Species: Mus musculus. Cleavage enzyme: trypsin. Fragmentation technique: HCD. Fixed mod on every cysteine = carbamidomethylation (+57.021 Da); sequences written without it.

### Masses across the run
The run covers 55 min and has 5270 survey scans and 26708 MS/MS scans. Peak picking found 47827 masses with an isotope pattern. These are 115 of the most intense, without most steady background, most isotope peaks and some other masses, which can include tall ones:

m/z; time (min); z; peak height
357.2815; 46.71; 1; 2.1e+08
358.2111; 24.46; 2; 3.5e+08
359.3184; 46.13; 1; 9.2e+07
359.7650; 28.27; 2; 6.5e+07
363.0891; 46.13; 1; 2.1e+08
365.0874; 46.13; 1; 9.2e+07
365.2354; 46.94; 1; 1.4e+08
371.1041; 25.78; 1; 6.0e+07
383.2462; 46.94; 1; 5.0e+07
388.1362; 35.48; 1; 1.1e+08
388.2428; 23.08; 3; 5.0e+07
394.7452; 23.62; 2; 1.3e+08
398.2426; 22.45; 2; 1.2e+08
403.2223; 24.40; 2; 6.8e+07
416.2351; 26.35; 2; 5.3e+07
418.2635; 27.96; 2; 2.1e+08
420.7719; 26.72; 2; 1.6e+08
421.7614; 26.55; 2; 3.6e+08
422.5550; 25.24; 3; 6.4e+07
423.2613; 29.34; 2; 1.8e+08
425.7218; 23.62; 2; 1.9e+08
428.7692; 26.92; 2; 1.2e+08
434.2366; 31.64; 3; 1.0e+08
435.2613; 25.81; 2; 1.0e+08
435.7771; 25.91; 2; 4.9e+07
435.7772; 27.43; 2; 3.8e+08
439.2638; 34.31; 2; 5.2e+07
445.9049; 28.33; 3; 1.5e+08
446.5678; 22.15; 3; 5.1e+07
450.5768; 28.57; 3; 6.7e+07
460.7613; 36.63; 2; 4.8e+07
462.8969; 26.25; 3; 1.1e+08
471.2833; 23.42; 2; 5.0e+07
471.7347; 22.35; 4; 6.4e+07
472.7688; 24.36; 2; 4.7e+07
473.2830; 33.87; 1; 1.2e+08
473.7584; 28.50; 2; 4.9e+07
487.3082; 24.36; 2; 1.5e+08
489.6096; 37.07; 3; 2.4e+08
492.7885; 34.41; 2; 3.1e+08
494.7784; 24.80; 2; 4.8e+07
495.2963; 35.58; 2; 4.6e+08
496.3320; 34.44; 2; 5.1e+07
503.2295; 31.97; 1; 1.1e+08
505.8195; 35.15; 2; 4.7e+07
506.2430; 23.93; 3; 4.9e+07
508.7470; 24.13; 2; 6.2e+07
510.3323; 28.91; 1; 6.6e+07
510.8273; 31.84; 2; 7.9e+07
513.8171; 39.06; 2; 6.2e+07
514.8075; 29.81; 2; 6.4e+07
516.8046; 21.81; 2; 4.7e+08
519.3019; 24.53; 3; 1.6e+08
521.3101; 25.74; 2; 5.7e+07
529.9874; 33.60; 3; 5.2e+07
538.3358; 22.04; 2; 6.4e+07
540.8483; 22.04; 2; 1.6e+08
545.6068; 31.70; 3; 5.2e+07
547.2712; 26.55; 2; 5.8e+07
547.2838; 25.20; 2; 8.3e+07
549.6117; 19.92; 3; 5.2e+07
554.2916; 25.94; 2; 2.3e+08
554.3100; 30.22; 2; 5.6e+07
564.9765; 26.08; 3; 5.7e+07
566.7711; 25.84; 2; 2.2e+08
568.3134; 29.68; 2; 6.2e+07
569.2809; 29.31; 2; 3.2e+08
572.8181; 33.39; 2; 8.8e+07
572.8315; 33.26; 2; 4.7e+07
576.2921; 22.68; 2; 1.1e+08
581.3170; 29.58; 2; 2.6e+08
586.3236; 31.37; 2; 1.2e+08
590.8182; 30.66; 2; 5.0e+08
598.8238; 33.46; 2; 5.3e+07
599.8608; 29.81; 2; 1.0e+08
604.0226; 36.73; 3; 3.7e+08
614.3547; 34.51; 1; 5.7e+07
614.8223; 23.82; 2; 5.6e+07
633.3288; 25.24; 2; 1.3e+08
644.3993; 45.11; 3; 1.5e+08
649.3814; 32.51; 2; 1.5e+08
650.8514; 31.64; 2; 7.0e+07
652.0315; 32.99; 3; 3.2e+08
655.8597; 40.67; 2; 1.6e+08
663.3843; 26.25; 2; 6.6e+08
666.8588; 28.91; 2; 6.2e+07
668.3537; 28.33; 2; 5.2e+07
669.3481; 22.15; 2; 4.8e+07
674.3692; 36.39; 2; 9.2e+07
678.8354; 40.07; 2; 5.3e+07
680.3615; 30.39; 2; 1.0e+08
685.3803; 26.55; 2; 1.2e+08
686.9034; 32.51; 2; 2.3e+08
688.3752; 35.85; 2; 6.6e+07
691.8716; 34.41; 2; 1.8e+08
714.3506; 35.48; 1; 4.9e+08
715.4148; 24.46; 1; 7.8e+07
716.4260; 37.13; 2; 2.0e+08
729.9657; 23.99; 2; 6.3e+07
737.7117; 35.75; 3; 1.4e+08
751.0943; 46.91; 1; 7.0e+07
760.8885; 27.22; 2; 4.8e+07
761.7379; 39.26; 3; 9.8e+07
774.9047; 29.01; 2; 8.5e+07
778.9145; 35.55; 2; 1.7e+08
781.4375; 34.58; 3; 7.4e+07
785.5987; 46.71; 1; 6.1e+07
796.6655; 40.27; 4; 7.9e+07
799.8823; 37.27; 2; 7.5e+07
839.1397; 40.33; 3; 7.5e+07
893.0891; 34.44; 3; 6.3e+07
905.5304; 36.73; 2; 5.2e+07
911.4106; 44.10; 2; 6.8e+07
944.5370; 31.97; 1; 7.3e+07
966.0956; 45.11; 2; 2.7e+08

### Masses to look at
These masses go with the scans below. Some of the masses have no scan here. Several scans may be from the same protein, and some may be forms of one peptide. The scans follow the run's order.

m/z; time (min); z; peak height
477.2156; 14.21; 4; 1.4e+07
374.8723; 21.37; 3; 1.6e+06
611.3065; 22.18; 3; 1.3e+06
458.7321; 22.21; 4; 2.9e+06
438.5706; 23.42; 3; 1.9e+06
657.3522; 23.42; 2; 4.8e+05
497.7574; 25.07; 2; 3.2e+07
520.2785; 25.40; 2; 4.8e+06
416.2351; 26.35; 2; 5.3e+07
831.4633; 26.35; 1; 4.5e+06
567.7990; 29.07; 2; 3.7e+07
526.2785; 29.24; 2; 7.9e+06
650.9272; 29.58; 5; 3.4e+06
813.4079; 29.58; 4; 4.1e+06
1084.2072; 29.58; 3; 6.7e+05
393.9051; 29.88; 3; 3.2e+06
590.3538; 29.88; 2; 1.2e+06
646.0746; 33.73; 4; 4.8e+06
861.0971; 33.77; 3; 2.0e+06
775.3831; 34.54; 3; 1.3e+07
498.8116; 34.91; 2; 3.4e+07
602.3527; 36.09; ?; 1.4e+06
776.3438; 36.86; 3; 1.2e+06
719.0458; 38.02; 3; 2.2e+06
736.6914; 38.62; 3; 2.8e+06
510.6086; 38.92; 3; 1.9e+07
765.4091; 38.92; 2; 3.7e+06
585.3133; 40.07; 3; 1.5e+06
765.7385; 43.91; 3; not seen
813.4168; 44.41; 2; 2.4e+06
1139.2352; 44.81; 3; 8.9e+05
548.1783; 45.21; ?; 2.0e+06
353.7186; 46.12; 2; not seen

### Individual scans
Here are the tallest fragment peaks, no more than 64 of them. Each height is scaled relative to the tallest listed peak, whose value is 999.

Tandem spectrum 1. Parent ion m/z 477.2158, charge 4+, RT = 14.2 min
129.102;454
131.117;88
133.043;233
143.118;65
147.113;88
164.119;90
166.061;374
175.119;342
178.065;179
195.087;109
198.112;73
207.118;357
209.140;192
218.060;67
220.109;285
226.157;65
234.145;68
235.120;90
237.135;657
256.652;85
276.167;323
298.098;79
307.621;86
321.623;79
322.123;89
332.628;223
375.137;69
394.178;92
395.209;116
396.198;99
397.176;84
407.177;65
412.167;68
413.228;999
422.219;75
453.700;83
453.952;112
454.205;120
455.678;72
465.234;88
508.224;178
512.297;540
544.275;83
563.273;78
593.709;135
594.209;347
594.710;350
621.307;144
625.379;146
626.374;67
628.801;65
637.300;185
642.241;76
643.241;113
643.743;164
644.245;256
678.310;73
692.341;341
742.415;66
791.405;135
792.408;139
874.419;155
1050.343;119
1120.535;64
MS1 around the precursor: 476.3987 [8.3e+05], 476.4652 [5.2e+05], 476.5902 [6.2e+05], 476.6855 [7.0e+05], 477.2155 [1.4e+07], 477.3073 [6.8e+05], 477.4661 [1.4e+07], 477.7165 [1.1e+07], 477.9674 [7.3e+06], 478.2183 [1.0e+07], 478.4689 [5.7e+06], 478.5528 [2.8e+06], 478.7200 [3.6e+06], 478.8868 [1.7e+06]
Suggested sequence: VHCCPHGASCDLVHTR
Conf.: 0.90
Other possibilities: -
Assigned peaks:
- 133.04: imm(C(cam))
- 175.12: y1
- 198.11: y3-H2O²⁺
- 207.12: y3²⁺
- 209.14: a2
- 237.14: b2
- 256.65: y4²⁺
- 276.17: y2
- 396.20: y3-NH3
- 413.23: y3
- 512.30: y4
- 625.38: y5

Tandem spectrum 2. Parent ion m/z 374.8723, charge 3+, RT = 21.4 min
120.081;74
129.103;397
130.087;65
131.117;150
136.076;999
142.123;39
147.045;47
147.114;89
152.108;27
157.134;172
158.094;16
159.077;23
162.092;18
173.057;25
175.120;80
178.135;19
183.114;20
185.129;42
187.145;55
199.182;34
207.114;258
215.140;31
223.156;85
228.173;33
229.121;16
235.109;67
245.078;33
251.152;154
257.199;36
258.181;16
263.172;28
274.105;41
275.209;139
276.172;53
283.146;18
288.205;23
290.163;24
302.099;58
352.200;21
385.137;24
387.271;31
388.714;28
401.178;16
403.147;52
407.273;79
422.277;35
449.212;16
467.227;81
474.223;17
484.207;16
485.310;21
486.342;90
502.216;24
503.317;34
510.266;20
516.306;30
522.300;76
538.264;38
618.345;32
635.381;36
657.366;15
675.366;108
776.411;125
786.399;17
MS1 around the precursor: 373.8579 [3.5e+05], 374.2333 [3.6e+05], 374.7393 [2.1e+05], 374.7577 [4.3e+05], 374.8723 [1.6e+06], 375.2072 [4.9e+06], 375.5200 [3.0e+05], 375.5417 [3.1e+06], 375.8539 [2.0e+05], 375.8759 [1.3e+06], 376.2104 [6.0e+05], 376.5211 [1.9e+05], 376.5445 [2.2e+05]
Suggested sequence: HLTDAYFKK
Conf.: 0.99
Other possibilities: -
Assigned peaks:
- 120.08: imm(F)
- 129.10: y1-H2O
- 130.09: y1-NH3
- 136.08: imm(Y)
- 147.11: y1
- 223.16: a2
- 251.15: b2
- 257.20: y2-H2O
- 258.18: y2-NH3
- 275.21: y2
- 352.20: b3
- 422.28: y3
- 449.21: b4-H2O
- 467.23: b4
- 510.27: a5
- 538.26: b5

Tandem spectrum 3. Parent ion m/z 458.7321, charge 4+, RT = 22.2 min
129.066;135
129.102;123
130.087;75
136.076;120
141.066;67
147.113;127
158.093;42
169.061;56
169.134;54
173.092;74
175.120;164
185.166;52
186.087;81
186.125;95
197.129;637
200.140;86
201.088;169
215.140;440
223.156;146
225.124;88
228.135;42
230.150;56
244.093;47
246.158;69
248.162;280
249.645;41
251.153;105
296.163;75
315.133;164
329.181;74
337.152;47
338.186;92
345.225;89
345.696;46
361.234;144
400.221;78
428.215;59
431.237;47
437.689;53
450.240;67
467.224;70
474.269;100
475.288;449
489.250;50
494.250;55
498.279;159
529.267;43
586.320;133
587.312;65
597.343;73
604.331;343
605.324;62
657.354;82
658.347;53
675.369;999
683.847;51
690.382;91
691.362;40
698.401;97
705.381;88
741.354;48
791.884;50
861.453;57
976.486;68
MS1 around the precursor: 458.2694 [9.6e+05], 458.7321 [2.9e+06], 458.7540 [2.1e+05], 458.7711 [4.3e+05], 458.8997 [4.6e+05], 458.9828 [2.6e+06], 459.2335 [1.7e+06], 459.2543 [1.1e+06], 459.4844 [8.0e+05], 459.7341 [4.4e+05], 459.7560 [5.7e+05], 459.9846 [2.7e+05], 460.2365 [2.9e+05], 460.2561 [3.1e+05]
Suggested sequence: HITDEADRKYEEVAR
Conf.: 0.90
Other possibilities: -
Assigned peaks:
- 136.08: imm(Y)
- 158.09: y1-NH3
- 175.12: y1
- 223.16: a2
- 246.16: y2
- 251.15: b2
- 345.23: y3
- 467.22: b4
- 474.27: y4

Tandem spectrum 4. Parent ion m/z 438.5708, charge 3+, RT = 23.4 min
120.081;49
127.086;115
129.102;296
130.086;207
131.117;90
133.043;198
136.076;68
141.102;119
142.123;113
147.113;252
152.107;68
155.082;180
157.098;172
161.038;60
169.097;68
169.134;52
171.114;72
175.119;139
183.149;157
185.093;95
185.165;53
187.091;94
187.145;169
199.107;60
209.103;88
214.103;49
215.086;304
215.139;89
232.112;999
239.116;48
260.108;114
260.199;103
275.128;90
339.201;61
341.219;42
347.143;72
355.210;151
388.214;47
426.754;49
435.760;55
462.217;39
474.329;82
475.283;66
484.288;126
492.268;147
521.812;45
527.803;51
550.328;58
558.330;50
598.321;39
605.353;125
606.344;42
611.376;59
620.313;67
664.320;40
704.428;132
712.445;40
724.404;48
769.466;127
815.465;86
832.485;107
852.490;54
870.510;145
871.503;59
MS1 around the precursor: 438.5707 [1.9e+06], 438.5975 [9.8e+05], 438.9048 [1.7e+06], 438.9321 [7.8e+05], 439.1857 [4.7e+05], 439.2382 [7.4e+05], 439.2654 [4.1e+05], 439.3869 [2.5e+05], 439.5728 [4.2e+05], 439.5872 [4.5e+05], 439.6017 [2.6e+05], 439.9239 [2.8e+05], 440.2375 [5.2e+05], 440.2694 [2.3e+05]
Suggested sequence: CVSPTGTHTLLK
Conf.: 0.99
Other possibilities: -
Assigned peaks:
- 129.10: y1-H2O
- 130.09: y1-NH3
- 133.04: a1
- 147.11: y1
- 157.10: internal SP-CO
- 171.11: internal PT-CO
- 185.09: internal SP
- 187.15: y3²⁺
- 199.11: internal PT
- 215.14: internal TL
- 232.11: a2
- 239.12: internal TH
- 260.11: b2
- 260.20: y2
- 347.14: b3
- 426.75: y8-H2O²⁺
- 435.76: y8²⁺
- 462.22: b9-H2O²⁺
- 474.33: y4
- 475.28: y9-H2O²⁺
- 484.29: y9²⁺
- 527.80: y10²⁺
- 712.45: y6
- 769.47: y7
- 852.49: y8-H2O
- 870.51: y8

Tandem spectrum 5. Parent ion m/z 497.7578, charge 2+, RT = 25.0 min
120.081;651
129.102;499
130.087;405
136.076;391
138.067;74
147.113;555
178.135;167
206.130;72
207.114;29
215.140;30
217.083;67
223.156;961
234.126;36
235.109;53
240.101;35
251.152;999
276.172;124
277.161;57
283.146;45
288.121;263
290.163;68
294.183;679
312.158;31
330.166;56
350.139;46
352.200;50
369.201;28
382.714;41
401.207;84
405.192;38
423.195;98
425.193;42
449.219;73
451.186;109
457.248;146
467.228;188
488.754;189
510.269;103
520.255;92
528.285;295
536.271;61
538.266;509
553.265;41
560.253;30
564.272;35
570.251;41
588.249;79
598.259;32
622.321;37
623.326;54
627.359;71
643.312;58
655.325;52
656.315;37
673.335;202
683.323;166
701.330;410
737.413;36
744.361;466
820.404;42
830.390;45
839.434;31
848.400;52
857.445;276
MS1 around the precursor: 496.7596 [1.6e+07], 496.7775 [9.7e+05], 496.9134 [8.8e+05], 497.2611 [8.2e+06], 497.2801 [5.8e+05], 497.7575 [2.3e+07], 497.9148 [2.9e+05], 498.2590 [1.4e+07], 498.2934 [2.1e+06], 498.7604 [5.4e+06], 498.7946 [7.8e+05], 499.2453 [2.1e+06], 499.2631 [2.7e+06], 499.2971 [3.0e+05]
Relative to scan 2, this peptide measures about 128.09 Da lighter. Recurring here: scan 2's b2, b3, b4, b5 and y1. Moved by the same mass: scan 2's y3 to 294.18 (y2 here).
Suggested sequence: HLTDAYFK
Conf.: 0.99
Other possibilities: -
Assigned peaks:
- 120.08: imm(F)
- 129.10: y1-H2O
- 130.09: y1-NH3
- 136.08: imm(Y)
- 147.11: y1
- 207.11: internal AY-CO
- 215.14: internal LT
- 217.08: internal TD
- 223.16: a2
- 235.11: internal AY
- 251.15: b2
- 276.17: y2-H2O
- 288.12: internal TDA
- 294.18: y2
- 312.16: internal LTD-H2O
- 330.17: internal LTD
- 350.14: internal DAY
- 352.20: b3
- 401.21: internal LTDA
- 449.22: b4-H2O
- 451.19: internal TDAY
- 457.25: y3
- 467.23: b4
- 488.75: prec-H2O²⁺
- 510.27: a5
- 520.26: b5-H2O
- 528.29: y4
- 538.27: b5
- 643.31: y5
- 673.34: a6
- 683.32: b6-H2O
- 701.33: b6
- 744.36: y6
- 820.40: a7
- 830.39: b7-H2O
- 839.43: y7-H2O
- 848.40: b7
- 857.45: y7

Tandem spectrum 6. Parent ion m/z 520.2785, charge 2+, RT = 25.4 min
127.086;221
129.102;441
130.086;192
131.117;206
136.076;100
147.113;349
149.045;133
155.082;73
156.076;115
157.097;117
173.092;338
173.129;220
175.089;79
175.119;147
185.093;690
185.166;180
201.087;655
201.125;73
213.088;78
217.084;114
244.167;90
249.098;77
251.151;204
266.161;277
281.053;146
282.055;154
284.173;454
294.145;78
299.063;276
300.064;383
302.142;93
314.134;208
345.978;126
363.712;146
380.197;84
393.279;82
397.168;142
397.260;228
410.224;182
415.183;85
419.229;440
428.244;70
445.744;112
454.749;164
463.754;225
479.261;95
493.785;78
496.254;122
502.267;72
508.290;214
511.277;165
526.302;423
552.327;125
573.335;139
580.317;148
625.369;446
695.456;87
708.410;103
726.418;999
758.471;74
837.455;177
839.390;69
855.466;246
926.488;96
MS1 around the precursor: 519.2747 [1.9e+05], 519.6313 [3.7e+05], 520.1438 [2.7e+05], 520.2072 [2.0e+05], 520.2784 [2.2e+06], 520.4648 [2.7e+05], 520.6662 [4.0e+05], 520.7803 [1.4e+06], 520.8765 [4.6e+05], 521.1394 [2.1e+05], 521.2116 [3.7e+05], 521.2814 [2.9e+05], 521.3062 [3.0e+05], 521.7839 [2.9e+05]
Suggested sequence: [Acetyl]-AAETVELHK
Conf.: 0.99
Other possibilities: -
Assigned peaks:
- 129.10: y1-H2O
- 130.09: y1-NH3
- 147.11: y1
- 157.10: a2
- 173.09: internal AE-CO
- 173.13: internal TV-CO
- 185.09: b2
- 201.09: internal AE
- 201.13: internal TV
- 251.15: internal LH
- 266.16: y2-H2O
- 284.17: y2
- 314.13: b3
- 363.71: y6²⁺
- 380.20: internal ELH
- 397.17: b4-H2O
- 397.26: y3
- 415.18: b4
- 419.23: y7-H2O²⁺
- 454.75: y8-H2O²⁺
- 463.75: y8²⁺
- 479.26: internal VELH
- 508.29: y4-H2O
- 511.28: prec-H2O²⁺
- 526.30: y4
- 625.37: y5
- 708.41: y6-H2O
- 726.42: y6
- 837.46: y7-H2O
- 855.47: y7
- 926.49: y8

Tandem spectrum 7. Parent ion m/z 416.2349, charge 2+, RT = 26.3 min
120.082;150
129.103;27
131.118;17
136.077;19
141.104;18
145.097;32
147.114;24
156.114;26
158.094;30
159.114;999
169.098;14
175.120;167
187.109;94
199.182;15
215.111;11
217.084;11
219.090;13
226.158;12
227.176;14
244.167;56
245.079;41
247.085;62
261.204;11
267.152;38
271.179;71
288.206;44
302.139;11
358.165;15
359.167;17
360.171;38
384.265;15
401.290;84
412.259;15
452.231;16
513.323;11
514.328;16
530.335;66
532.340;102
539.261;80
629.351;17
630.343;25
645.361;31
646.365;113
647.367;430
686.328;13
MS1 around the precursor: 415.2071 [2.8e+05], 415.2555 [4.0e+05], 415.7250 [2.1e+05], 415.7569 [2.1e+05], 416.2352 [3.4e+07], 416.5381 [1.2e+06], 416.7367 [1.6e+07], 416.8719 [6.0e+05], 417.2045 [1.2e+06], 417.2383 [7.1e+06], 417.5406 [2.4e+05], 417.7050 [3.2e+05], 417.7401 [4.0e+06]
Suggested sequence: SVDEIIR
Conf.: 0.98
Other possibilities: -
Assigned peaks:
- 158.09: y1-NH3
- 159.11: a2
- 169.10: b2-H2O
- 175.12: y1
- 187.11: b2
- 199.18: internal II-CO
- 217.08: internal DE-CO
- 227.18: internal II
- 245.08: internal DE
- 271.18: y2-NH3
- 288.21: y2
- 302.14: b3
- 358.17: internal DEI
- 384.27: y3-NH3
- 401.29: y3
- 530.34: y4
- 645.36: y5

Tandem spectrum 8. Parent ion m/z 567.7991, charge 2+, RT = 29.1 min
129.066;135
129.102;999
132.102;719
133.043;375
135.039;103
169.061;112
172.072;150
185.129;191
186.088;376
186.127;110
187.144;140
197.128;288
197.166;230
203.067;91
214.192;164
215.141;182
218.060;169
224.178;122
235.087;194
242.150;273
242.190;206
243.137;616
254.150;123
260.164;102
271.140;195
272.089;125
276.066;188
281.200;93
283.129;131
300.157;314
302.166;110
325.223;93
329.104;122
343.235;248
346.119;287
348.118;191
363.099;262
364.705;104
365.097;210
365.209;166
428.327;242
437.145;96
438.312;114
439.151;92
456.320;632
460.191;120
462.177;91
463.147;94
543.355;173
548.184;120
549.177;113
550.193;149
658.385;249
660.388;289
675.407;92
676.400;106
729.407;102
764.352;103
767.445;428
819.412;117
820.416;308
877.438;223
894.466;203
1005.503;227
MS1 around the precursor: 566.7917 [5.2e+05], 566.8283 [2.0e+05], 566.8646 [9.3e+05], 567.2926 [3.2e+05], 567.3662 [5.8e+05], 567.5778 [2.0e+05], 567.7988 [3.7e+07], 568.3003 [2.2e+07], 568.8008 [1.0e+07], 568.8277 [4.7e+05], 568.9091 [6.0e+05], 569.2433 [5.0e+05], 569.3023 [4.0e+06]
Suggested sequence: KITISDCGQL
Conf.: 0.99
Other possibilities: -
Assigned peaks:
- 132.10: y1
- 133.04: imm(C(cam))
- 214.19: a2
- 224.18: b2-H2O
- 242.19: b2
- 243.14: y2-NH3
- 260.16: y2
- 300.16: y3-NH3
- 325.22: b3-H2O
- 343.24: b3
- 346.12: internal CGQ
- 363.10: internal SDC
- 428.33: a4
- 438.31: b4-H2O
- 456.32: b4
- 460.19: y4-NH3
- 543.36: b5
- 658.39: b6

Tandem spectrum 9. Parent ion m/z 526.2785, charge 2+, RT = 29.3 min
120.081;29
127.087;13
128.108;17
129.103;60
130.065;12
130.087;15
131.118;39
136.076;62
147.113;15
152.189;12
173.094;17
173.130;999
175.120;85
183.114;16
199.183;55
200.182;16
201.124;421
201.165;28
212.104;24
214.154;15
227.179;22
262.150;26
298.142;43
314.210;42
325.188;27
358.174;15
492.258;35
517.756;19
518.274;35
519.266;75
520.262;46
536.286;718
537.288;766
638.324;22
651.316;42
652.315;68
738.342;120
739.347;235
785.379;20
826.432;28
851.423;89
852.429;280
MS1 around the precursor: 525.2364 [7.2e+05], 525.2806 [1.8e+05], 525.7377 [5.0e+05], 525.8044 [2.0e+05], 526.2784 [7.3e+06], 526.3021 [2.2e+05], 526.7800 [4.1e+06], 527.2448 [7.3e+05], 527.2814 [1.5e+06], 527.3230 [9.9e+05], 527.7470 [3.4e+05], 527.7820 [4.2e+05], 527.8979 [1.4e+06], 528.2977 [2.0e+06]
Suggested sequence: SLLSDPTYR
Conf.: 0.99
Other possibilities: -
Assigned peaks:
- 136.08: imm(Y)
- 173.13: a2
- 175.12: y1
- 183.11: b2-H2O
- 201.12: b2
- 314.21: b3
- 518.27: y4-H2O
- 536.29: y4
- 651.32: y5
- 738.34: y6
- 851.42: y7

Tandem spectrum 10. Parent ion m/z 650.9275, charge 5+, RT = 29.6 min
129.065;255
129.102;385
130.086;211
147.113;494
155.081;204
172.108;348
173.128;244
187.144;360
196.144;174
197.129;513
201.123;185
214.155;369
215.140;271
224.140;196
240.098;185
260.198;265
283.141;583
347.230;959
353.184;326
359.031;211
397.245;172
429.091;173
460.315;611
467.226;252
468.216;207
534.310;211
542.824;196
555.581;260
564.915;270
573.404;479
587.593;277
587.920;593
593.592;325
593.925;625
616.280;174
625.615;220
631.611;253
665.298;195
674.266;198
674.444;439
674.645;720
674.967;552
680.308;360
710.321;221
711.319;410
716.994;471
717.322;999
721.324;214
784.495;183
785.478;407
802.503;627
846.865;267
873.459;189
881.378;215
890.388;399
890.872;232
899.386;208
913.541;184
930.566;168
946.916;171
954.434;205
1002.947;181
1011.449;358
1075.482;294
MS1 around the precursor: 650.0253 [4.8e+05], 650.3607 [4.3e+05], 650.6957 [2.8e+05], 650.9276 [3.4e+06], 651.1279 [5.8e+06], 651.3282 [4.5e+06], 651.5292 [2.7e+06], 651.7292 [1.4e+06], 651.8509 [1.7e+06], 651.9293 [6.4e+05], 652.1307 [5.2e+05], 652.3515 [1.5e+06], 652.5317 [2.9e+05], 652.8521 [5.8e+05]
Suggested sequence: QLQDQDKDKEDDGGHSLEQPGQQTLISLK
Conf.: 0.90
Other possibilities: -
Assigned peaks:
- 129.10: y1-H2O
- 130.09: y1-NH3
- 147.11: y1
- 155.08: internal PG
- 173.13: internal SL-CO
- 187.14: internal TL-CO
- 197.13: internal TL-H2O
- 201.12: internal SL
- 214.16: a2
- 215.14: internal TL
- 224.14: b2-H2O
- 260.20: y2
- 283.14: internal QPG
- 347.23: y3
- 353.18: b3-NH3
- 460.32: y4
- 467.23: b4-H2O
- 468.22: b4-NH3
- 534.31: y10-NH3²⁺
- 542.82: y10²⁺
- 573.40: y5
- 674.44: y6
- 680.31: b18³⁺
- 710.32: b6-H2O
- 784.50: y7-H2O
- 785.48: y7-NH3
- 802.50: y7
- 846.87: b15-NH3²⁺
- 890.39: b16-NH3²⁺
- 913.54: y8-NH3
- 930.57: y8
- 946.92: b17-NH3²⁺
- 1011.45: b18-NH3²⁺
- 1075.48: b19-NH3²⁺

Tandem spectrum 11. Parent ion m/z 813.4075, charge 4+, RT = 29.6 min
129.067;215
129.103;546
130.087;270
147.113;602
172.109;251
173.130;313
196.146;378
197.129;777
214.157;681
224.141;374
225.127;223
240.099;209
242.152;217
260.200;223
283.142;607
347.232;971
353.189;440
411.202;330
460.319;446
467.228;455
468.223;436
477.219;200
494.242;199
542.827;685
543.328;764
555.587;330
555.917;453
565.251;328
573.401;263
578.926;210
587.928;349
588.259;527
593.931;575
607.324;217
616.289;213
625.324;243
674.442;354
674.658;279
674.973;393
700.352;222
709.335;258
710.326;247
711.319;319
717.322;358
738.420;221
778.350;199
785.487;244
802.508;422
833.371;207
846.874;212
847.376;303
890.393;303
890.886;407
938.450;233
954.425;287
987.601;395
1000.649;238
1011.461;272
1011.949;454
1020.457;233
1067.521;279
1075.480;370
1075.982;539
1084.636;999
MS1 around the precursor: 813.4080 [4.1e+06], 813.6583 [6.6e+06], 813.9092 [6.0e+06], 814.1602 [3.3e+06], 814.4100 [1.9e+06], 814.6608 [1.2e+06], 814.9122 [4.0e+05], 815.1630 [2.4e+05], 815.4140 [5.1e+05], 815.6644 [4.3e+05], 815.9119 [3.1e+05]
The same neutral mass as scan 10, at another charge and at about the same time. Shared peaks include that scan's y1, y2, y3, y4, y5, y6, y7 and y10²⁺.
Suggested sequence: QLQDQDKDKEDDGGHSLEQPGQQTLISLK
Conf.: 0.90
Other possibilities: -
Assigned peaks:
- 129.10: y1-H2O
- 130.09: y1-NH3
- 147.11: y1
- 214.16: a2
- 224.14: b2-H2O
- 225.13: b2-NH3
- 242.15: b2
- 260.20: y2
- 283.14: internal QPG
- 347.23: y3
- 353.19: b3-NH3
- 411.20: internal QPGQ
- 460.32: y4
- 467.23: b4-H2O
- 477.22: b8-H2O²⁺
- 542.83: y10²⁺
- 543.33: y10²⁺ M+1
- 573.40: y5
- 674.44: y6
- 710.33: b6-H2O
- 778.35: b14-NH3²⁺
- 785.49: y7-NH3
- 802.51: y7
- 846.87: b15-NH3²⁺
- 847.38: b15-NH3²⁺ M+1
- 890.39: b16-NH3²⁺
- 890.89: b16-NH3²⁺ M+1
- 954.43: b8-NH3
- 987.60: y9
- 1011.46: b18-NH3²⁺
- 1067.52: y20-H2O²⁺
- 1075.48: b19-NH3²⁺
- 1075.98: b19-NH3²⁺ M+1
- 1084.64: y10

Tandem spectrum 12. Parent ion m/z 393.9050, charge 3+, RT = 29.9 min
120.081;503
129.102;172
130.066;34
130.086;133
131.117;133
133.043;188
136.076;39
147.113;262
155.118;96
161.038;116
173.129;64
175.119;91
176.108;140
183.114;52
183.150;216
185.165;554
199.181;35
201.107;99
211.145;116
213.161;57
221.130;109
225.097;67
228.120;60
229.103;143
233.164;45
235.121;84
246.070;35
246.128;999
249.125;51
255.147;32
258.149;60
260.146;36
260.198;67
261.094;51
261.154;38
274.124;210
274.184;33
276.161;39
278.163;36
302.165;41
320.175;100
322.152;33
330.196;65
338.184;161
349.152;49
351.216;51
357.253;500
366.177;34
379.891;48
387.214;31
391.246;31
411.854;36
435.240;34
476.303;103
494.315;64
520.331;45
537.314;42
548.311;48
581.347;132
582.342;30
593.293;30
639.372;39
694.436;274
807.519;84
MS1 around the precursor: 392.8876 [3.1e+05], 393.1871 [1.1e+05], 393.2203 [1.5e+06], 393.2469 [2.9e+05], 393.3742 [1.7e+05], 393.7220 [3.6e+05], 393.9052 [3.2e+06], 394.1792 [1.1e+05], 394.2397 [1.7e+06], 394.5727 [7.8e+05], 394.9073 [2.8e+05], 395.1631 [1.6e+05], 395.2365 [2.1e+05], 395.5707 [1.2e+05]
Suggested sequence: VICILSHPIK
Conf.: 0.99
Other possibilities: -
Assigned peaks:
- 129.10: y1-H2O
- 130.09: y1-NH3
- 133.04: imm(C(cam))
- 147.11: y1
- 185.17: a2
- 213.16: b2
- 260.20: y2
- 320.18: internal LSH-H2O
- 322.15: internal SHP
- 338.18: internal LSH
- 357.25: y3
- 435.24: internal LSHP
- 476.30: y4-H2O
- 494.32: y4
- 581.35: y5
- 694.44: y6
- 807.52: y7

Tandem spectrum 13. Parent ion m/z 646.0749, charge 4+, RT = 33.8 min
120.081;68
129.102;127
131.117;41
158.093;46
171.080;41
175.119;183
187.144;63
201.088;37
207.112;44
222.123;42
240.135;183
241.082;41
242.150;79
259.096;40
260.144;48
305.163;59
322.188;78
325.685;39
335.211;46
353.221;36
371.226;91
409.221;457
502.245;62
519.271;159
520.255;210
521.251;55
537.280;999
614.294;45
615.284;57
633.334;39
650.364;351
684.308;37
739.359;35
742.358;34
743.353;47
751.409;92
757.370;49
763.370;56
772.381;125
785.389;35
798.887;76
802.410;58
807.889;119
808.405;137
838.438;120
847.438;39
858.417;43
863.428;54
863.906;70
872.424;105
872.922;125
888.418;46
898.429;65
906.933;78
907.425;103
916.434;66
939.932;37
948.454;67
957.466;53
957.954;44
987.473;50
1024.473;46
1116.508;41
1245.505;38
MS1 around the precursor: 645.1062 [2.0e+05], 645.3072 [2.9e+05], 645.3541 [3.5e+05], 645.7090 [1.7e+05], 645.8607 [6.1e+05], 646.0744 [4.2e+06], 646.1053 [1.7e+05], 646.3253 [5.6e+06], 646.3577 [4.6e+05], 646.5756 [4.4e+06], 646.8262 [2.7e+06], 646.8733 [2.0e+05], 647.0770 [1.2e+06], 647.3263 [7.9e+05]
Suggested sequence: EKLQEEMLQREEAESTLQSFR
Conf.: 0.99
Other possibilities: -
Assigned peaks:
- 120.08: imm(F)
- 158.09: y1-NH3
- 175.12: y1
- 201.09: internal EA
- 240.14: b2-H2O
- 242.15: internal LQ
- 305.16: y2-NH3
- 322.19: y2
- 325.69: y5²⁺
- 353.22: b3-H2O
- 371.23: b3
- 409.22: y3
- 519.27: y4-H2O
- 520.26: y4-NH3
- 537.28: y4
- 633.33: y5-NH3
- 650.36: y5
- 739.36: b6-H2O
- 751.41: y6
- 757.37: b6
- 763.37: b12-H2O²⁺
- 772.38: b12²⁺
- 798.89: b13-H2O²⁺
- 807.89: b13²⁺
- 838.44: y7
- 847.44: y14²⁺
- 863.91: b14-NH3²⁺
- 872.42: b14²⁺
- 872.92: b14²⁺ M+1
- 888.42: b7
- 906.93: b15-H2O²⁺
- 907.43: b15-NH3²⁺
- 957.47: b16-H2O²⁺
- 957.95: b16-NH3²⁺

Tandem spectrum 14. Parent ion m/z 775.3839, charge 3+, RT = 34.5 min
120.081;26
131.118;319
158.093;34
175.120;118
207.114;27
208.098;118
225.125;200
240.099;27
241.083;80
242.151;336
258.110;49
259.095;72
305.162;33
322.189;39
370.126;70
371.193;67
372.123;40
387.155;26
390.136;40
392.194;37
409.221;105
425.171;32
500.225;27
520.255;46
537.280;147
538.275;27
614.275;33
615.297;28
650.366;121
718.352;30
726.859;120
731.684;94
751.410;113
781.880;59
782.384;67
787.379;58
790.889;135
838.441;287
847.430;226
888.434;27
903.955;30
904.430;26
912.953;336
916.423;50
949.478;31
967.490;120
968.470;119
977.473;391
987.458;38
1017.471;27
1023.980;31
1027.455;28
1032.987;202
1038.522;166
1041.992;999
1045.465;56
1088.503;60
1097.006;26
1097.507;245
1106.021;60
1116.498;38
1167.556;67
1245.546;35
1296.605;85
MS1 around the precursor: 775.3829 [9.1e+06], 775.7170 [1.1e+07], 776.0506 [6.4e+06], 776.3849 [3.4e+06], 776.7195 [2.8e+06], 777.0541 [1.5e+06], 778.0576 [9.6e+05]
Against scan 13, this peptide measures about 257.14 Da lighter. The peaks in common include scan 13's y1, y2, y3, y4, y5, y6, y7 and y14²⁺.
Suggested sequence: LQEEMLQREEAESTLQSFR
Conf.: 0.99
Other possibilities: -
Assigned peaks:
- 120.08: imm(F)
- 158.09: y1-NH3
- 175.12: y1
- 225.13: b2-NH3
- 240.10: internal QE-H2O
- 241.08: internal EE-H2O
- 242.15: b2
- 258.11: internal QE
- 259.10: internal EE
- 305.16: y2-NH3
- 322.19: y2
- 371.19: b3
- 372.12: internal EEM-H2O
- 390.14: internal EEM
- 392.19: y3-NH3
- 409.22: y3
- 520.26: y4-NH3
- 537.28: y4
- 650.37: y5
- 718.35: y12-NH3²⁺
- 726.86: y12²⁺
- 751.41: y6
- 781.88: y13-H2O²⁺
- 782.38: y13-NH3²⁺
- 790.89: y13²⁺
- 838.44: y7
- 847.43: y14²⁺
- 903.96: y15-H2O²⁺
- 904.43: y15-NH3²⁺
- 912.95: y15²⁺
- 949.48: y8-H2O
- 967.49: y8
- 968.47: y16-H2O²⁺
- 977.47: y16²⁺
- 1032.99: y17-H2O²⁺
- 1038.52: y9
- 1041.99: y17²⁺
- 1097.01: y18-H2O²⁺
- 1097.51: y18-NH3²⁺
- 1106.02: y18²⁺
- 1167.56: y10
- 1296.61: y11

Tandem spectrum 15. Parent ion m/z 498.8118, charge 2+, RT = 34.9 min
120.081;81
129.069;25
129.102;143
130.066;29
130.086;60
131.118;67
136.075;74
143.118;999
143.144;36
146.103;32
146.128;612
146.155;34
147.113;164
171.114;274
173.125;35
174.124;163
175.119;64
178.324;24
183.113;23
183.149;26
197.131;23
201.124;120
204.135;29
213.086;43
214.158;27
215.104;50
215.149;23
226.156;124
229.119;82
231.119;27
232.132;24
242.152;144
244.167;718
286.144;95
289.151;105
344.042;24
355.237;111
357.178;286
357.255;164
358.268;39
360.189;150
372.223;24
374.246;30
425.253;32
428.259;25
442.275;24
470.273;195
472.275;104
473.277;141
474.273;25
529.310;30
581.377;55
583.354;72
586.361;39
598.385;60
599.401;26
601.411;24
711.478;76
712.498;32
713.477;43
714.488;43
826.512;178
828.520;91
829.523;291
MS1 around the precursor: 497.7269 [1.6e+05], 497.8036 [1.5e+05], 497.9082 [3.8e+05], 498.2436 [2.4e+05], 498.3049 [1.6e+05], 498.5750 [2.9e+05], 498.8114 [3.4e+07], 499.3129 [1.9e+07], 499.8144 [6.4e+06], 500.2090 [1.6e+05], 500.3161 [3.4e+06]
Suggested sequence: AVDLQILPK
Conf.: 0.99
Other possibilities: -
Assigned peaks:
- 129.10: y1-H2O
- 130.09: y1-NH3
- 143.12: a2
- 147.11: y1
- 171.11: b2
- 201.12: internal DL-CO
- 214.16: internal LQ-CO
- 215.10: internal VD
- 226.16: y2-H2O
- 229.12: internal DL
- 242.15: internal LQ
- 244.17: y2
- 286.14: b3
- 355.24: internal LQI
- 357.18: internal DLQ
- 357.26: y3
- 581.38: y5-NH3
- 598.39: y5
- 711.48: y6
- 826.51: y7

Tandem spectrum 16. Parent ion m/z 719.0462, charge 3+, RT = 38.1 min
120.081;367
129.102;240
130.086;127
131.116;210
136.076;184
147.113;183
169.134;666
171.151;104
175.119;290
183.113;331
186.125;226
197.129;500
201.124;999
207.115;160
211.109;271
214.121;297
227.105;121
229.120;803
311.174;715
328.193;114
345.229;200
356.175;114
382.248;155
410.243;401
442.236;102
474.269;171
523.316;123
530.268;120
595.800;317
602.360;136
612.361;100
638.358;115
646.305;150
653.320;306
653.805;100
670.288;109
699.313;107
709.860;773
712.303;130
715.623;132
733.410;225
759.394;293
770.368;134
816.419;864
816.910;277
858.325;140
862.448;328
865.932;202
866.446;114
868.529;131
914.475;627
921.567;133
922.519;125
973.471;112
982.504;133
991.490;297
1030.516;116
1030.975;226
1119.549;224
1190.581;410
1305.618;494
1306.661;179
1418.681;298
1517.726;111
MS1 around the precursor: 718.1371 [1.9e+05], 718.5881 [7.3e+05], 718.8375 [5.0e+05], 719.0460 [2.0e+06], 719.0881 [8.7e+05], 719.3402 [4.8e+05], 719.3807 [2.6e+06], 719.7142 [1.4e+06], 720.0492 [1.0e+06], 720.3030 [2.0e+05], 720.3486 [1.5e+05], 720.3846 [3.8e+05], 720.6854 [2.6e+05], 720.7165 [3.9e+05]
Suggested sequence: EVVPVNVLDAQEEMKEVAR
Conf.: 0.99
Other possibilities: -
Assigned peaks:
- 169.13: internal VP-CO
- 175.12: y1
- 186.13: internal VN-CO
- 197.13: internal VP
- 201.12: a2
- 211.11: b2-H2O
- 214.12: internal VN
- 229.12: b2
- 311.17: internal PVN
- 328.19: b3
- 345.23: y3
- 410.24: internal VPVN
- 442.24: internal NVLD
- 474.27: y4
- 595.80: y10²⁺
- 602.36: y5
- 638.36: b6
- 653.32: y11²⁺
- 709.86: y12²⁺
- 733.41: y6
- 759.39: y13²⁺
- 816.42: y14²⁺
- 862.45: y7
- 865.93: y15²⁺
- 914.48: y16²⁺
- 973.47: y8-H2O
- 982.50: b18-NH3²⁺
- 991.49: y8
- 1119.55: y9
- 1190.58: y10
- 1305.62: y11
- 1418.68: y12

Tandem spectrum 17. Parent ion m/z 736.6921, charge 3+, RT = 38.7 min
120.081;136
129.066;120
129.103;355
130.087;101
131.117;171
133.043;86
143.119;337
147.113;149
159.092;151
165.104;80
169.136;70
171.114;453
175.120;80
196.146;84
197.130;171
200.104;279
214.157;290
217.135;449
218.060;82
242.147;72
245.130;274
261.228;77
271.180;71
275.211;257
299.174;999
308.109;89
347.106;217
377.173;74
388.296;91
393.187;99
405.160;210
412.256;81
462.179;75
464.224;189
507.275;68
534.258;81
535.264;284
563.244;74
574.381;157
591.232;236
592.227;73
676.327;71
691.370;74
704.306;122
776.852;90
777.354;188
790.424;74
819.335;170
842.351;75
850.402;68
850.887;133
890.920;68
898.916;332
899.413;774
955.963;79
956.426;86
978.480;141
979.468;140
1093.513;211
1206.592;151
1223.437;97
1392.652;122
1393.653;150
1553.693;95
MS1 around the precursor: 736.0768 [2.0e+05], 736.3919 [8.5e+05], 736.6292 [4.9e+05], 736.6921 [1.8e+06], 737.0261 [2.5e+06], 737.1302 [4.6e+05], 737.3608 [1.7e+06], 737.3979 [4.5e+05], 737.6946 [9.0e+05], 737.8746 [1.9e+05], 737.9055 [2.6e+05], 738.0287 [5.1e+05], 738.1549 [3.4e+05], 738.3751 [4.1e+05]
Suggested sequence: VAQIPFCGEIDCEDWIKK
Conf.: 0.99
Other possibilities: -
Assigned peaks:
- 120.08: imm(F)
- 129.10: y1-H2O
- 130.09: y1-NH3
- 133.04: imm(C(cam))
- 143.12: a2
- 147.11: y1
- 159.09: imm(W)
- 171.11: b2
- 271.18: a3
- 275.21: y2
- 299.17: b3
- 347.11: internal CGE
- 388.30: y3
- 405.16: internal PFC
- 412.26: b4
- 574.38: y4
- 591.23: internal PFCGE
- 776.85: y12²⁺
- 850.40: y13²⁺
- 898.92: y14²⁺
- 978.48: y7
- 1093.51: y8
- 1206.59: y9
- 1392.65: y11
- 1393.65: y11 M+1

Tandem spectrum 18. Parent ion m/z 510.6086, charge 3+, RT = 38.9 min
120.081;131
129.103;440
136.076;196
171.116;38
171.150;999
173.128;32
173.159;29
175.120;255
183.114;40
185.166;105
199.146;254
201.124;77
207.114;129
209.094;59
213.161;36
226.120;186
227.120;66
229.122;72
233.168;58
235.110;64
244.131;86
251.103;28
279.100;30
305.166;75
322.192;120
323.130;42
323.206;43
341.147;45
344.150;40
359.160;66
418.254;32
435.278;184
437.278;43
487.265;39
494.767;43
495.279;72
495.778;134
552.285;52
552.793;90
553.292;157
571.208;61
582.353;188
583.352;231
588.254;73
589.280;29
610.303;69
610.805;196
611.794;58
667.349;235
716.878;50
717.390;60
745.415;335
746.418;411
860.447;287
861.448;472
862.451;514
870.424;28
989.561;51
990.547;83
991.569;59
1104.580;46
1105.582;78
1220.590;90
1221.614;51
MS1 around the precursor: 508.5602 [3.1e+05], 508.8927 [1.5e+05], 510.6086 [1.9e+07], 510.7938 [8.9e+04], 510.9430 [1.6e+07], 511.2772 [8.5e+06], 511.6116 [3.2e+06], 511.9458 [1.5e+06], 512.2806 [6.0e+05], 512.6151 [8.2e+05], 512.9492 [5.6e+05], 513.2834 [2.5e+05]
Suggested sequence: VVLDDKDYFLFR
Conf.: 0.99
Other possibilities: -
Assigned peaks:
- 120.08: imm(F)
- 136.08: imm(Y)
- 171.15: a2
- 175.12: y1
- 199.15: b2
- 305.17: y2-NH3
- 322.19: y2
- 344.15: internal LDD
- 359.16: internal DDK
- 418.25: y3-NH3
- 435.28: y3
- 494.77: y7²⁺
- 552.29: y8²⁺
- 582.35: y4
- 745.42: y5
- 860.45: y6

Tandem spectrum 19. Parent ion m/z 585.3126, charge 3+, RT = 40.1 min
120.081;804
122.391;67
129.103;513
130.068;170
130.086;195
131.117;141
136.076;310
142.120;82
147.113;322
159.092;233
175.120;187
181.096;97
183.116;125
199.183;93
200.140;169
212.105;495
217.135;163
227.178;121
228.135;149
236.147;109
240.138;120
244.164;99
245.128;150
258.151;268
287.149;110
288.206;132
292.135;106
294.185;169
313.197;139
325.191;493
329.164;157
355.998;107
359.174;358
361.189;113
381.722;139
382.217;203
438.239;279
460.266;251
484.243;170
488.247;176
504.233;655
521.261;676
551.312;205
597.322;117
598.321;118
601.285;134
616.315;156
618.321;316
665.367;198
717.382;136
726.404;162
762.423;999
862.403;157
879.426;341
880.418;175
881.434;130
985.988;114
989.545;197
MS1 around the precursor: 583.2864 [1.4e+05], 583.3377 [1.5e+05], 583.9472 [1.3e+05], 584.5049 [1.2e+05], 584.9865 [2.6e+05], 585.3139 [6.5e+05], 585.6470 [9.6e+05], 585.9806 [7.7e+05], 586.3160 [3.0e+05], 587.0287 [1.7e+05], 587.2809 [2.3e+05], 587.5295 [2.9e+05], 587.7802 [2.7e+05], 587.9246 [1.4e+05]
Suggested sequence: KFMNPFNLPNLYQK
Conf.: 0.99
Other possibilities: -
Assigned peaks:
- 120.08: imm(F)
- 129.10: y1-H2O
- 130.09: y1-NH3
- 136.08: imm(Y)
- 147.11: y1
- 200.14: internal NL-CO
- 212.11: internal NP
- 217.14: internal PF-CO
- 228.14: internal NL
- 245.13: internal PF
- 258.15: y2-NH3
- 325.19: internal NLP
- 359.17: internal NPF
- 381.72: y6²⁺
- 438.24: y3
- 488.25: b8-NH3²⁺
- 504.23: b4-NH3
- 521.26: b4
- 551.31: y4
- 601.29: b5-NH3
- 616.32: internal PNLYQ
- 618.32: b5
- 665.37: y5
- 762.42: y6
- 862.40: b7-NH3
- 879.43: b7
- 989.55: y8

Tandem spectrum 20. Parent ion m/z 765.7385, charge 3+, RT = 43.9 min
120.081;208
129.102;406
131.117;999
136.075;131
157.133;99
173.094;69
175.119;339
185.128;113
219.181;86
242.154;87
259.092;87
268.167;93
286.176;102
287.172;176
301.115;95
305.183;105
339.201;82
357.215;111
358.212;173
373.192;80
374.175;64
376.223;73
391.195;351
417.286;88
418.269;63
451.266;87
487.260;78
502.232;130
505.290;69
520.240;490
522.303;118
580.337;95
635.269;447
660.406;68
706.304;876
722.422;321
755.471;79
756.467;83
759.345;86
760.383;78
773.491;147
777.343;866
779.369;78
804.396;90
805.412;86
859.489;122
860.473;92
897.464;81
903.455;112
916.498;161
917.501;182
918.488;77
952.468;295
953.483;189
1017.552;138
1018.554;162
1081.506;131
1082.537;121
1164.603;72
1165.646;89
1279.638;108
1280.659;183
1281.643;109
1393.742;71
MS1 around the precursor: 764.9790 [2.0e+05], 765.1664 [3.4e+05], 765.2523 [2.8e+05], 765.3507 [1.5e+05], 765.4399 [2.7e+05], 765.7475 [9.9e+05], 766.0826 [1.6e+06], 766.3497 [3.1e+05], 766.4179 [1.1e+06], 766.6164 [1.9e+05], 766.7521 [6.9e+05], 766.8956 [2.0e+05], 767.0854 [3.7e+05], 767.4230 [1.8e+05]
Suggested sequence: KFDLGQDVIDFTGHSLALYR
Conf.: 0.99
Other possibilities: -
Assigned peaks:
- 120.08: imm(F)
- 136.08: imm(Y)
- 175.12: y1
- 301.12: internal GQD
- 373.19: b3-H2O
- 374.18: b3-NH3
- 391.20: b3
- 451.27: y3
- 487.26: b4-NH3
- 522.30: y4
- 722.42: y6
- 804.40: b7
- 859.49: y7
- 903.46: b8
- 916.50: y8
- 917.50: y8 M+1
- 1017.55: y9
- 1018.55: y9 M+1
- 1164.60: y10
- 1279.64: y11

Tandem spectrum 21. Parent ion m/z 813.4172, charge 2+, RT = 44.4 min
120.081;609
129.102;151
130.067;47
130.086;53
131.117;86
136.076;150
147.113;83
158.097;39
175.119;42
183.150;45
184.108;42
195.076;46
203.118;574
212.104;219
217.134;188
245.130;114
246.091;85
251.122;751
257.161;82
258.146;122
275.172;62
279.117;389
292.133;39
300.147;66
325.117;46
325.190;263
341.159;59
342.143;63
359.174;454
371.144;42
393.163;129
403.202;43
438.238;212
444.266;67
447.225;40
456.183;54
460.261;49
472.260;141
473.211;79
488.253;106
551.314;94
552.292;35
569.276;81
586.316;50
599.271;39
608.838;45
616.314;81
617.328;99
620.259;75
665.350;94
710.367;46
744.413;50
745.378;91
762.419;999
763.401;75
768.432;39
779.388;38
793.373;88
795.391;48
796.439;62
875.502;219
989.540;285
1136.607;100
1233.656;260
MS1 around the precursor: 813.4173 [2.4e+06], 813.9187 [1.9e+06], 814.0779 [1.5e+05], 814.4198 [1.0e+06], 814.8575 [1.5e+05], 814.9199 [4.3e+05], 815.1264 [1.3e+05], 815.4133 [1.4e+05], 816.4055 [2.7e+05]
Against scan 19, the neutral mass is about 128.10 Da lighter. Shared peaks include that scan's y1, y3, y4, y6 and y8. Shifted by that mass: scan 19's b4 to 393.16 (b3 here).
Suggested sequence: FMNPFNLPNLYQK
Conf.: 0.99
Other possibilities: -
Assigned peaks:
- 120.08: imm(F)
- 129.10: y1-H2O
- 130.09: y1-NH3
- 136.08: imm(Y)
- 147.11: y1
- 184.11: internal NP-CO
- 212.10: internal NP
- 217.13: internal PF-CO
- 245.13: internal PF
- 246.09: internal MN
- 251.12: a2
- 257.16: y2-H2O
- 258.15: y2-NH3
- 275.17: y2
- 279.12: b2
- 325.19: internal NLP
- 359.17: internal NPF
- 393.16: b3
- 438.24: y3
- 473.21: internal NPFN
- 488.25: internal PNLY
- 551.31: y4
- 617.33: y10²⁺
- 620.26: b5-NH3
- 665.35: y5
- 745.38: y6-NH3
- 762.42: y6
- 875.50: y7
- 989.54: y8
- 1136.61: y9
- 1233.66: y10

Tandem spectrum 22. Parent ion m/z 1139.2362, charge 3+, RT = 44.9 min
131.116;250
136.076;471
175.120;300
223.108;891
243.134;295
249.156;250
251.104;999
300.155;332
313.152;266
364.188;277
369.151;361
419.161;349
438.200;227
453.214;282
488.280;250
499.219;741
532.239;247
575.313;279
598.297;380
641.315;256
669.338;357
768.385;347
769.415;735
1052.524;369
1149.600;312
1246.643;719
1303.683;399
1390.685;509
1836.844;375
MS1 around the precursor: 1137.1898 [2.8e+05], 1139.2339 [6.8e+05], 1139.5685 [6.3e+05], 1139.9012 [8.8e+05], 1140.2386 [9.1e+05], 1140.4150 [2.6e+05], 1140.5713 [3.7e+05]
Suggested sequence: SYIEGYVPSQADVAVFEAVSGPPPADLCHALR
Conf.: 0.90
Other possibilities: -
Assigned peaks:
- 136.08: imm(Y)
- 175.12: y1
- 223.11: a2
- 243.13: internal IE
- 251.10: b2
- 300.16: internal IEG
- 313.15: internal PSQ
- 364.19: b3
- 499.22: internal PSQAD
- 532.24: b5-H2O
- 769.42: y6
- 1052.52: y9
- 1149.60: y10
- 1246.64: y11
- 1390.69: y13

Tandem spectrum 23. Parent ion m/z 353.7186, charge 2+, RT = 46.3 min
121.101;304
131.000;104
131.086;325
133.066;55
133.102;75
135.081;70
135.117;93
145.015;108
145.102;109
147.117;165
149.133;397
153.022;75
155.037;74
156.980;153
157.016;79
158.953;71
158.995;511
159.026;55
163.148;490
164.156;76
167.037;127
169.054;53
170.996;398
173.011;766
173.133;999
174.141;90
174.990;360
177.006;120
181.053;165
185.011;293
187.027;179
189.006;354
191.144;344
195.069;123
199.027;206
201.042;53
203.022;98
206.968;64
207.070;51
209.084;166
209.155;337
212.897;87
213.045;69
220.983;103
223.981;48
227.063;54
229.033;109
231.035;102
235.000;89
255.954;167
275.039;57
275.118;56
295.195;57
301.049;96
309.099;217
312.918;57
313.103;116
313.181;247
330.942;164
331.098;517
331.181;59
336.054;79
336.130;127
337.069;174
Suggested sequence: none found

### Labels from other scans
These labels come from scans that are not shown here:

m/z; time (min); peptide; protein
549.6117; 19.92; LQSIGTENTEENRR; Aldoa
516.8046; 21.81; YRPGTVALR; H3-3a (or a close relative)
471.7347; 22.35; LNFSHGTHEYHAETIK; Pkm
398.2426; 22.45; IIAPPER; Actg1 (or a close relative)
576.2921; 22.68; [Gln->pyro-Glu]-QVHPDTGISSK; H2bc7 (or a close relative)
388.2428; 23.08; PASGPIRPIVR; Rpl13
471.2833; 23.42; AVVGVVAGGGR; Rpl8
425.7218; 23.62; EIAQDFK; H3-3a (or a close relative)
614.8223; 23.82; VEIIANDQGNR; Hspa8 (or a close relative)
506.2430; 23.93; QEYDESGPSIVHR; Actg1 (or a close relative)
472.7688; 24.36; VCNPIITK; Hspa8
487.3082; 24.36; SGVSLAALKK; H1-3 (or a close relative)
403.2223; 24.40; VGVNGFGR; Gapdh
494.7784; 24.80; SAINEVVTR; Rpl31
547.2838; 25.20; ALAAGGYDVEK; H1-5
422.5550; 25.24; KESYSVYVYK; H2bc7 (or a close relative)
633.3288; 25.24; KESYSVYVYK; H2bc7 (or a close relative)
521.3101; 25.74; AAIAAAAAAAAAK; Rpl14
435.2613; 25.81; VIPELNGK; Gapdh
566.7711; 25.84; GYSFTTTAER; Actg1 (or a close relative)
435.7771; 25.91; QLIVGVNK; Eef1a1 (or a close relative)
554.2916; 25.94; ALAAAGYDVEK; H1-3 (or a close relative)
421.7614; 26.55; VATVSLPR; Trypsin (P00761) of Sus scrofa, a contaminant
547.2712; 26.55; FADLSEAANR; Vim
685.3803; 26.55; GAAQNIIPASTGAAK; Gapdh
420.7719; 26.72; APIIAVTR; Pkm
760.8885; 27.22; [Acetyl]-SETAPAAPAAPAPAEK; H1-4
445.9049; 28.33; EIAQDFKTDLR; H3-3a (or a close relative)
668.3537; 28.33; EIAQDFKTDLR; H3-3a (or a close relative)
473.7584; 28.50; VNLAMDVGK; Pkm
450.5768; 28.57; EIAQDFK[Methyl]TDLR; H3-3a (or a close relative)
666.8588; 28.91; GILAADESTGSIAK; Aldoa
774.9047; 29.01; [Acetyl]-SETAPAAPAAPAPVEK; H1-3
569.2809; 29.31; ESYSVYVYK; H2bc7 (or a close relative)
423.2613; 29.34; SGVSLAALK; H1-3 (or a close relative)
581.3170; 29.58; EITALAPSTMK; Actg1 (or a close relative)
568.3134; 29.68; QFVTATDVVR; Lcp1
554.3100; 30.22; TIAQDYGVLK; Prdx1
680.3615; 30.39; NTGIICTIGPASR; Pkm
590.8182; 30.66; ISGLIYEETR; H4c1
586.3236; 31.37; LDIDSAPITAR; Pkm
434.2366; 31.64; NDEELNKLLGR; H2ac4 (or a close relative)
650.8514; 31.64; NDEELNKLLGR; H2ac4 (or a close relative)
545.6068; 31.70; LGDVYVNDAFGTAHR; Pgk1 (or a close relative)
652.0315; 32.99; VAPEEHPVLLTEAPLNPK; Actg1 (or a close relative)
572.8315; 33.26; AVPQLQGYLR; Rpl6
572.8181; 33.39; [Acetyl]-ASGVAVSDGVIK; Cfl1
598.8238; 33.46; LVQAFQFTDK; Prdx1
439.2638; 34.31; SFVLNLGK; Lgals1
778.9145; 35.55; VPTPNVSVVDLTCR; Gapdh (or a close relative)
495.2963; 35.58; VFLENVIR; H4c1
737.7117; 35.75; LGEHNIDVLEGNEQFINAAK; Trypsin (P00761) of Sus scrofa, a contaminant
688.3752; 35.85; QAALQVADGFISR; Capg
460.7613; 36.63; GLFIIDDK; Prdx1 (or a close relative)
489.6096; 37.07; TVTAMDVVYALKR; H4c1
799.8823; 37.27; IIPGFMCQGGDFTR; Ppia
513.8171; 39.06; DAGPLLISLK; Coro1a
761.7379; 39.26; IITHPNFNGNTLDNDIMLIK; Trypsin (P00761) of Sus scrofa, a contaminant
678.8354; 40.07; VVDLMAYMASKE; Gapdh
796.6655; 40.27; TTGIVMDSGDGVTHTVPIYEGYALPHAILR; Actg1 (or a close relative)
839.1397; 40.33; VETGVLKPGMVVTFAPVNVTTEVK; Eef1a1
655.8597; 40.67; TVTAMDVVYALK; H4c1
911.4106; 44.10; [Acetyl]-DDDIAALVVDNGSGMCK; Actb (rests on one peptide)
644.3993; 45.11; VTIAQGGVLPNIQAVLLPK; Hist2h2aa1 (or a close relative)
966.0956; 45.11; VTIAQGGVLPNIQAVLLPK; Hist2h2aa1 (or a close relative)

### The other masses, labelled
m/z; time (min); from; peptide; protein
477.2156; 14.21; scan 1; VHCCPHGASCDLVHTR; Grn
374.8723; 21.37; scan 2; HLTDAYFKK; Rpl6
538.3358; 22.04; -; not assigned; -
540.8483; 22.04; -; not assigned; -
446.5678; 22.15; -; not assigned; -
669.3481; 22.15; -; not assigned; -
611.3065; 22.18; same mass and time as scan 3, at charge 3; HITDEADRKYEEVAR; Tpm4
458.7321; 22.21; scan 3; HITDEADRKYEEVAR; Tpm4
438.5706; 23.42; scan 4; CVSPTGTHTLLK; Grn
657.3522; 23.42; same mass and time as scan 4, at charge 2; CVSPTGTHTLLK; Grn
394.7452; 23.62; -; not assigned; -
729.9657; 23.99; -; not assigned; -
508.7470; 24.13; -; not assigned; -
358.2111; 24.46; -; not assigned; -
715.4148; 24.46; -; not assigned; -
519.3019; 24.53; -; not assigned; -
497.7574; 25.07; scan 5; HLTDAYFK; Rpl6
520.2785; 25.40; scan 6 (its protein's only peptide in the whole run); [Acetyl]-AAETVELHK; Sarnp (rests on one peptide)
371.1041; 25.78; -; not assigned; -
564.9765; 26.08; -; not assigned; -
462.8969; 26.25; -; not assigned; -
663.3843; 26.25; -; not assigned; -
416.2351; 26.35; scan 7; SVDEIIR; Prdx1
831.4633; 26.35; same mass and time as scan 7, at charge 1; SVDEIIR; Prdx1
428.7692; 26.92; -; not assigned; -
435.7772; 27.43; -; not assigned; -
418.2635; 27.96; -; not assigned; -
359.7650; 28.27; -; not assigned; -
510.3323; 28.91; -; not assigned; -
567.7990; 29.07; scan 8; KITISDCGQL; Ppia
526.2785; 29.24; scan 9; SLLSDPTYR; Stip1
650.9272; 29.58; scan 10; QLQDQDKDKEDDGGHSLEQPGQQTLISLK; Lsp1
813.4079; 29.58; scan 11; QLQDQDKDKEDDGGHSLEQPGQQTLISLK; Lsp1
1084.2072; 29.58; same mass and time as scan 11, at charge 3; QLQDQDKDKEDDGGHSLEQPGQQTLISLK; Lsp1
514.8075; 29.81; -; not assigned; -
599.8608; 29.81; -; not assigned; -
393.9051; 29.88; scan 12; VICILSHPIK; Gdi2
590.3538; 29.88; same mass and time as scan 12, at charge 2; VICILSHPIK; Gdi2
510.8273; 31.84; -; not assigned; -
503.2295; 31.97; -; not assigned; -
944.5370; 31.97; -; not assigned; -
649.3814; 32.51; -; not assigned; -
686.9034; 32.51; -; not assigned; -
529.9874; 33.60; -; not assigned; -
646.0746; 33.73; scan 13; EKLQEEMLQREEAESTLQSFR; Vim
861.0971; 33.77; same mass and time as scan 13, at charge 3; EKLQEEMLQREEAESTLQSFR; Vim
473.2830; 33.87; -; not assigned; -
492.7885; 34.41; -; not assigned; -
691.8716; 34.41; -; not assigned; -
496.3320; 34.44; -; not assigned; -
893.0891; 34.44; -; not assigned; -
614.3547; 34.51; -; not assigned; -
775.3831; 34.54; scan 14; LQEEMLQREEAESTLQSFR; Vim
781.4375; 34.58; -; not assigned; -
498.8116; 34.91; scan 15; AVDLQILPK; Rpl6
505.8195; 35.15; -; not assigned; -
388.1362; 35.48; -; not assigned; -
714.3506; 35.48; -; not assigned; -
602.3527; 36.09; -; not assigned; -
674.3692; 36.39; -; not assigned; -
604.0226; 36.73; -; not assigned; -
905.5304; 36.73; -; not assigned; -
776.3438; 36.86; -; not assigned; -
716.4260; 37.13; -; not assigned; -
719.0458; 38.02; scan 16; EVVPVNVLDAQEEMKEVAR; Eprs1
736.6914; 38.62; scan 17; VAQIPFCGEIDCEDWIKK; Eprs1
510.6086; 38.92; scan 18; VVLDDKDYFLFR; Hspe1
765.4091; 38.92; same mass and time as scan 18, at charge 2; VVLDDKDYFLFR; Hspe1
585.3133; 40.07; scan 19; KFMNPFNLPNLYQK; Stip1
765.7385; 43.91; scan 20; KFDLGQDVIDFTGHSLALYR; Gdi2
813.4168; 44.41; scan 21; FMNPFNLPNLYQK; Stip1
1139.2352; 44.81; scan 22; SYIEGYVPSQADVAVFEAVSGPPPADLCHALR; Eef1b
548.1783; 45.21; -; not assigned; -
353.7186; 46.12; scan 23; not assigned; -
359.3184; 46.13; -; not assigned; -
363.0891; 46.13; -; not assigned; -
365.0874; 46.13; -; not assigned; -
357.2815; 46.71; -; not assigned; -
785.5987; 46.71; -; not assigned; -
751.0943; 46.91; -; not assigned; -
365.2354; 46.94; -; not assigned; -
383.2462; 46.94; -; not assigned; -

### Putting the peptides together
- Scans 1 and 4: 2 peptides of Progranulin (Grn, P28798). These scans cover residues 161-188 of its 589 residues.
- Scans 2, 5 and 15: 3 peptides of Large ribosomal subunit protein eL6 (Rpl6, P47911). These scans cover residues 219-227 and 260-268 of its 296 residues.
- Scans 9, 19 and 21: 3 peptides of Stress-induced-phosphoprotein 1 (Stip1, Q60864). These scans cover residues 123-136 and 145-153 of its 543 residues.
- Scans 12 and 20: 2 peptides of Rab GDP dissociation inhibitor beta (Gdi2, Q61598). These scans cover residues 174-193 and 300-309 of its 445 residues.
- Scans 13 and 14: 2 peptides of Vimentin (Vim, P20152). These scans cover residues 187-207 of its 466 residues.
- Scans 16 and 17: 2 peptides of Bifunctional glutamate/proline--tRNA ligase (Eprs1, Q8CGC7). These scans cover residues 514-532 and 1442-1459 of its 1512 residues.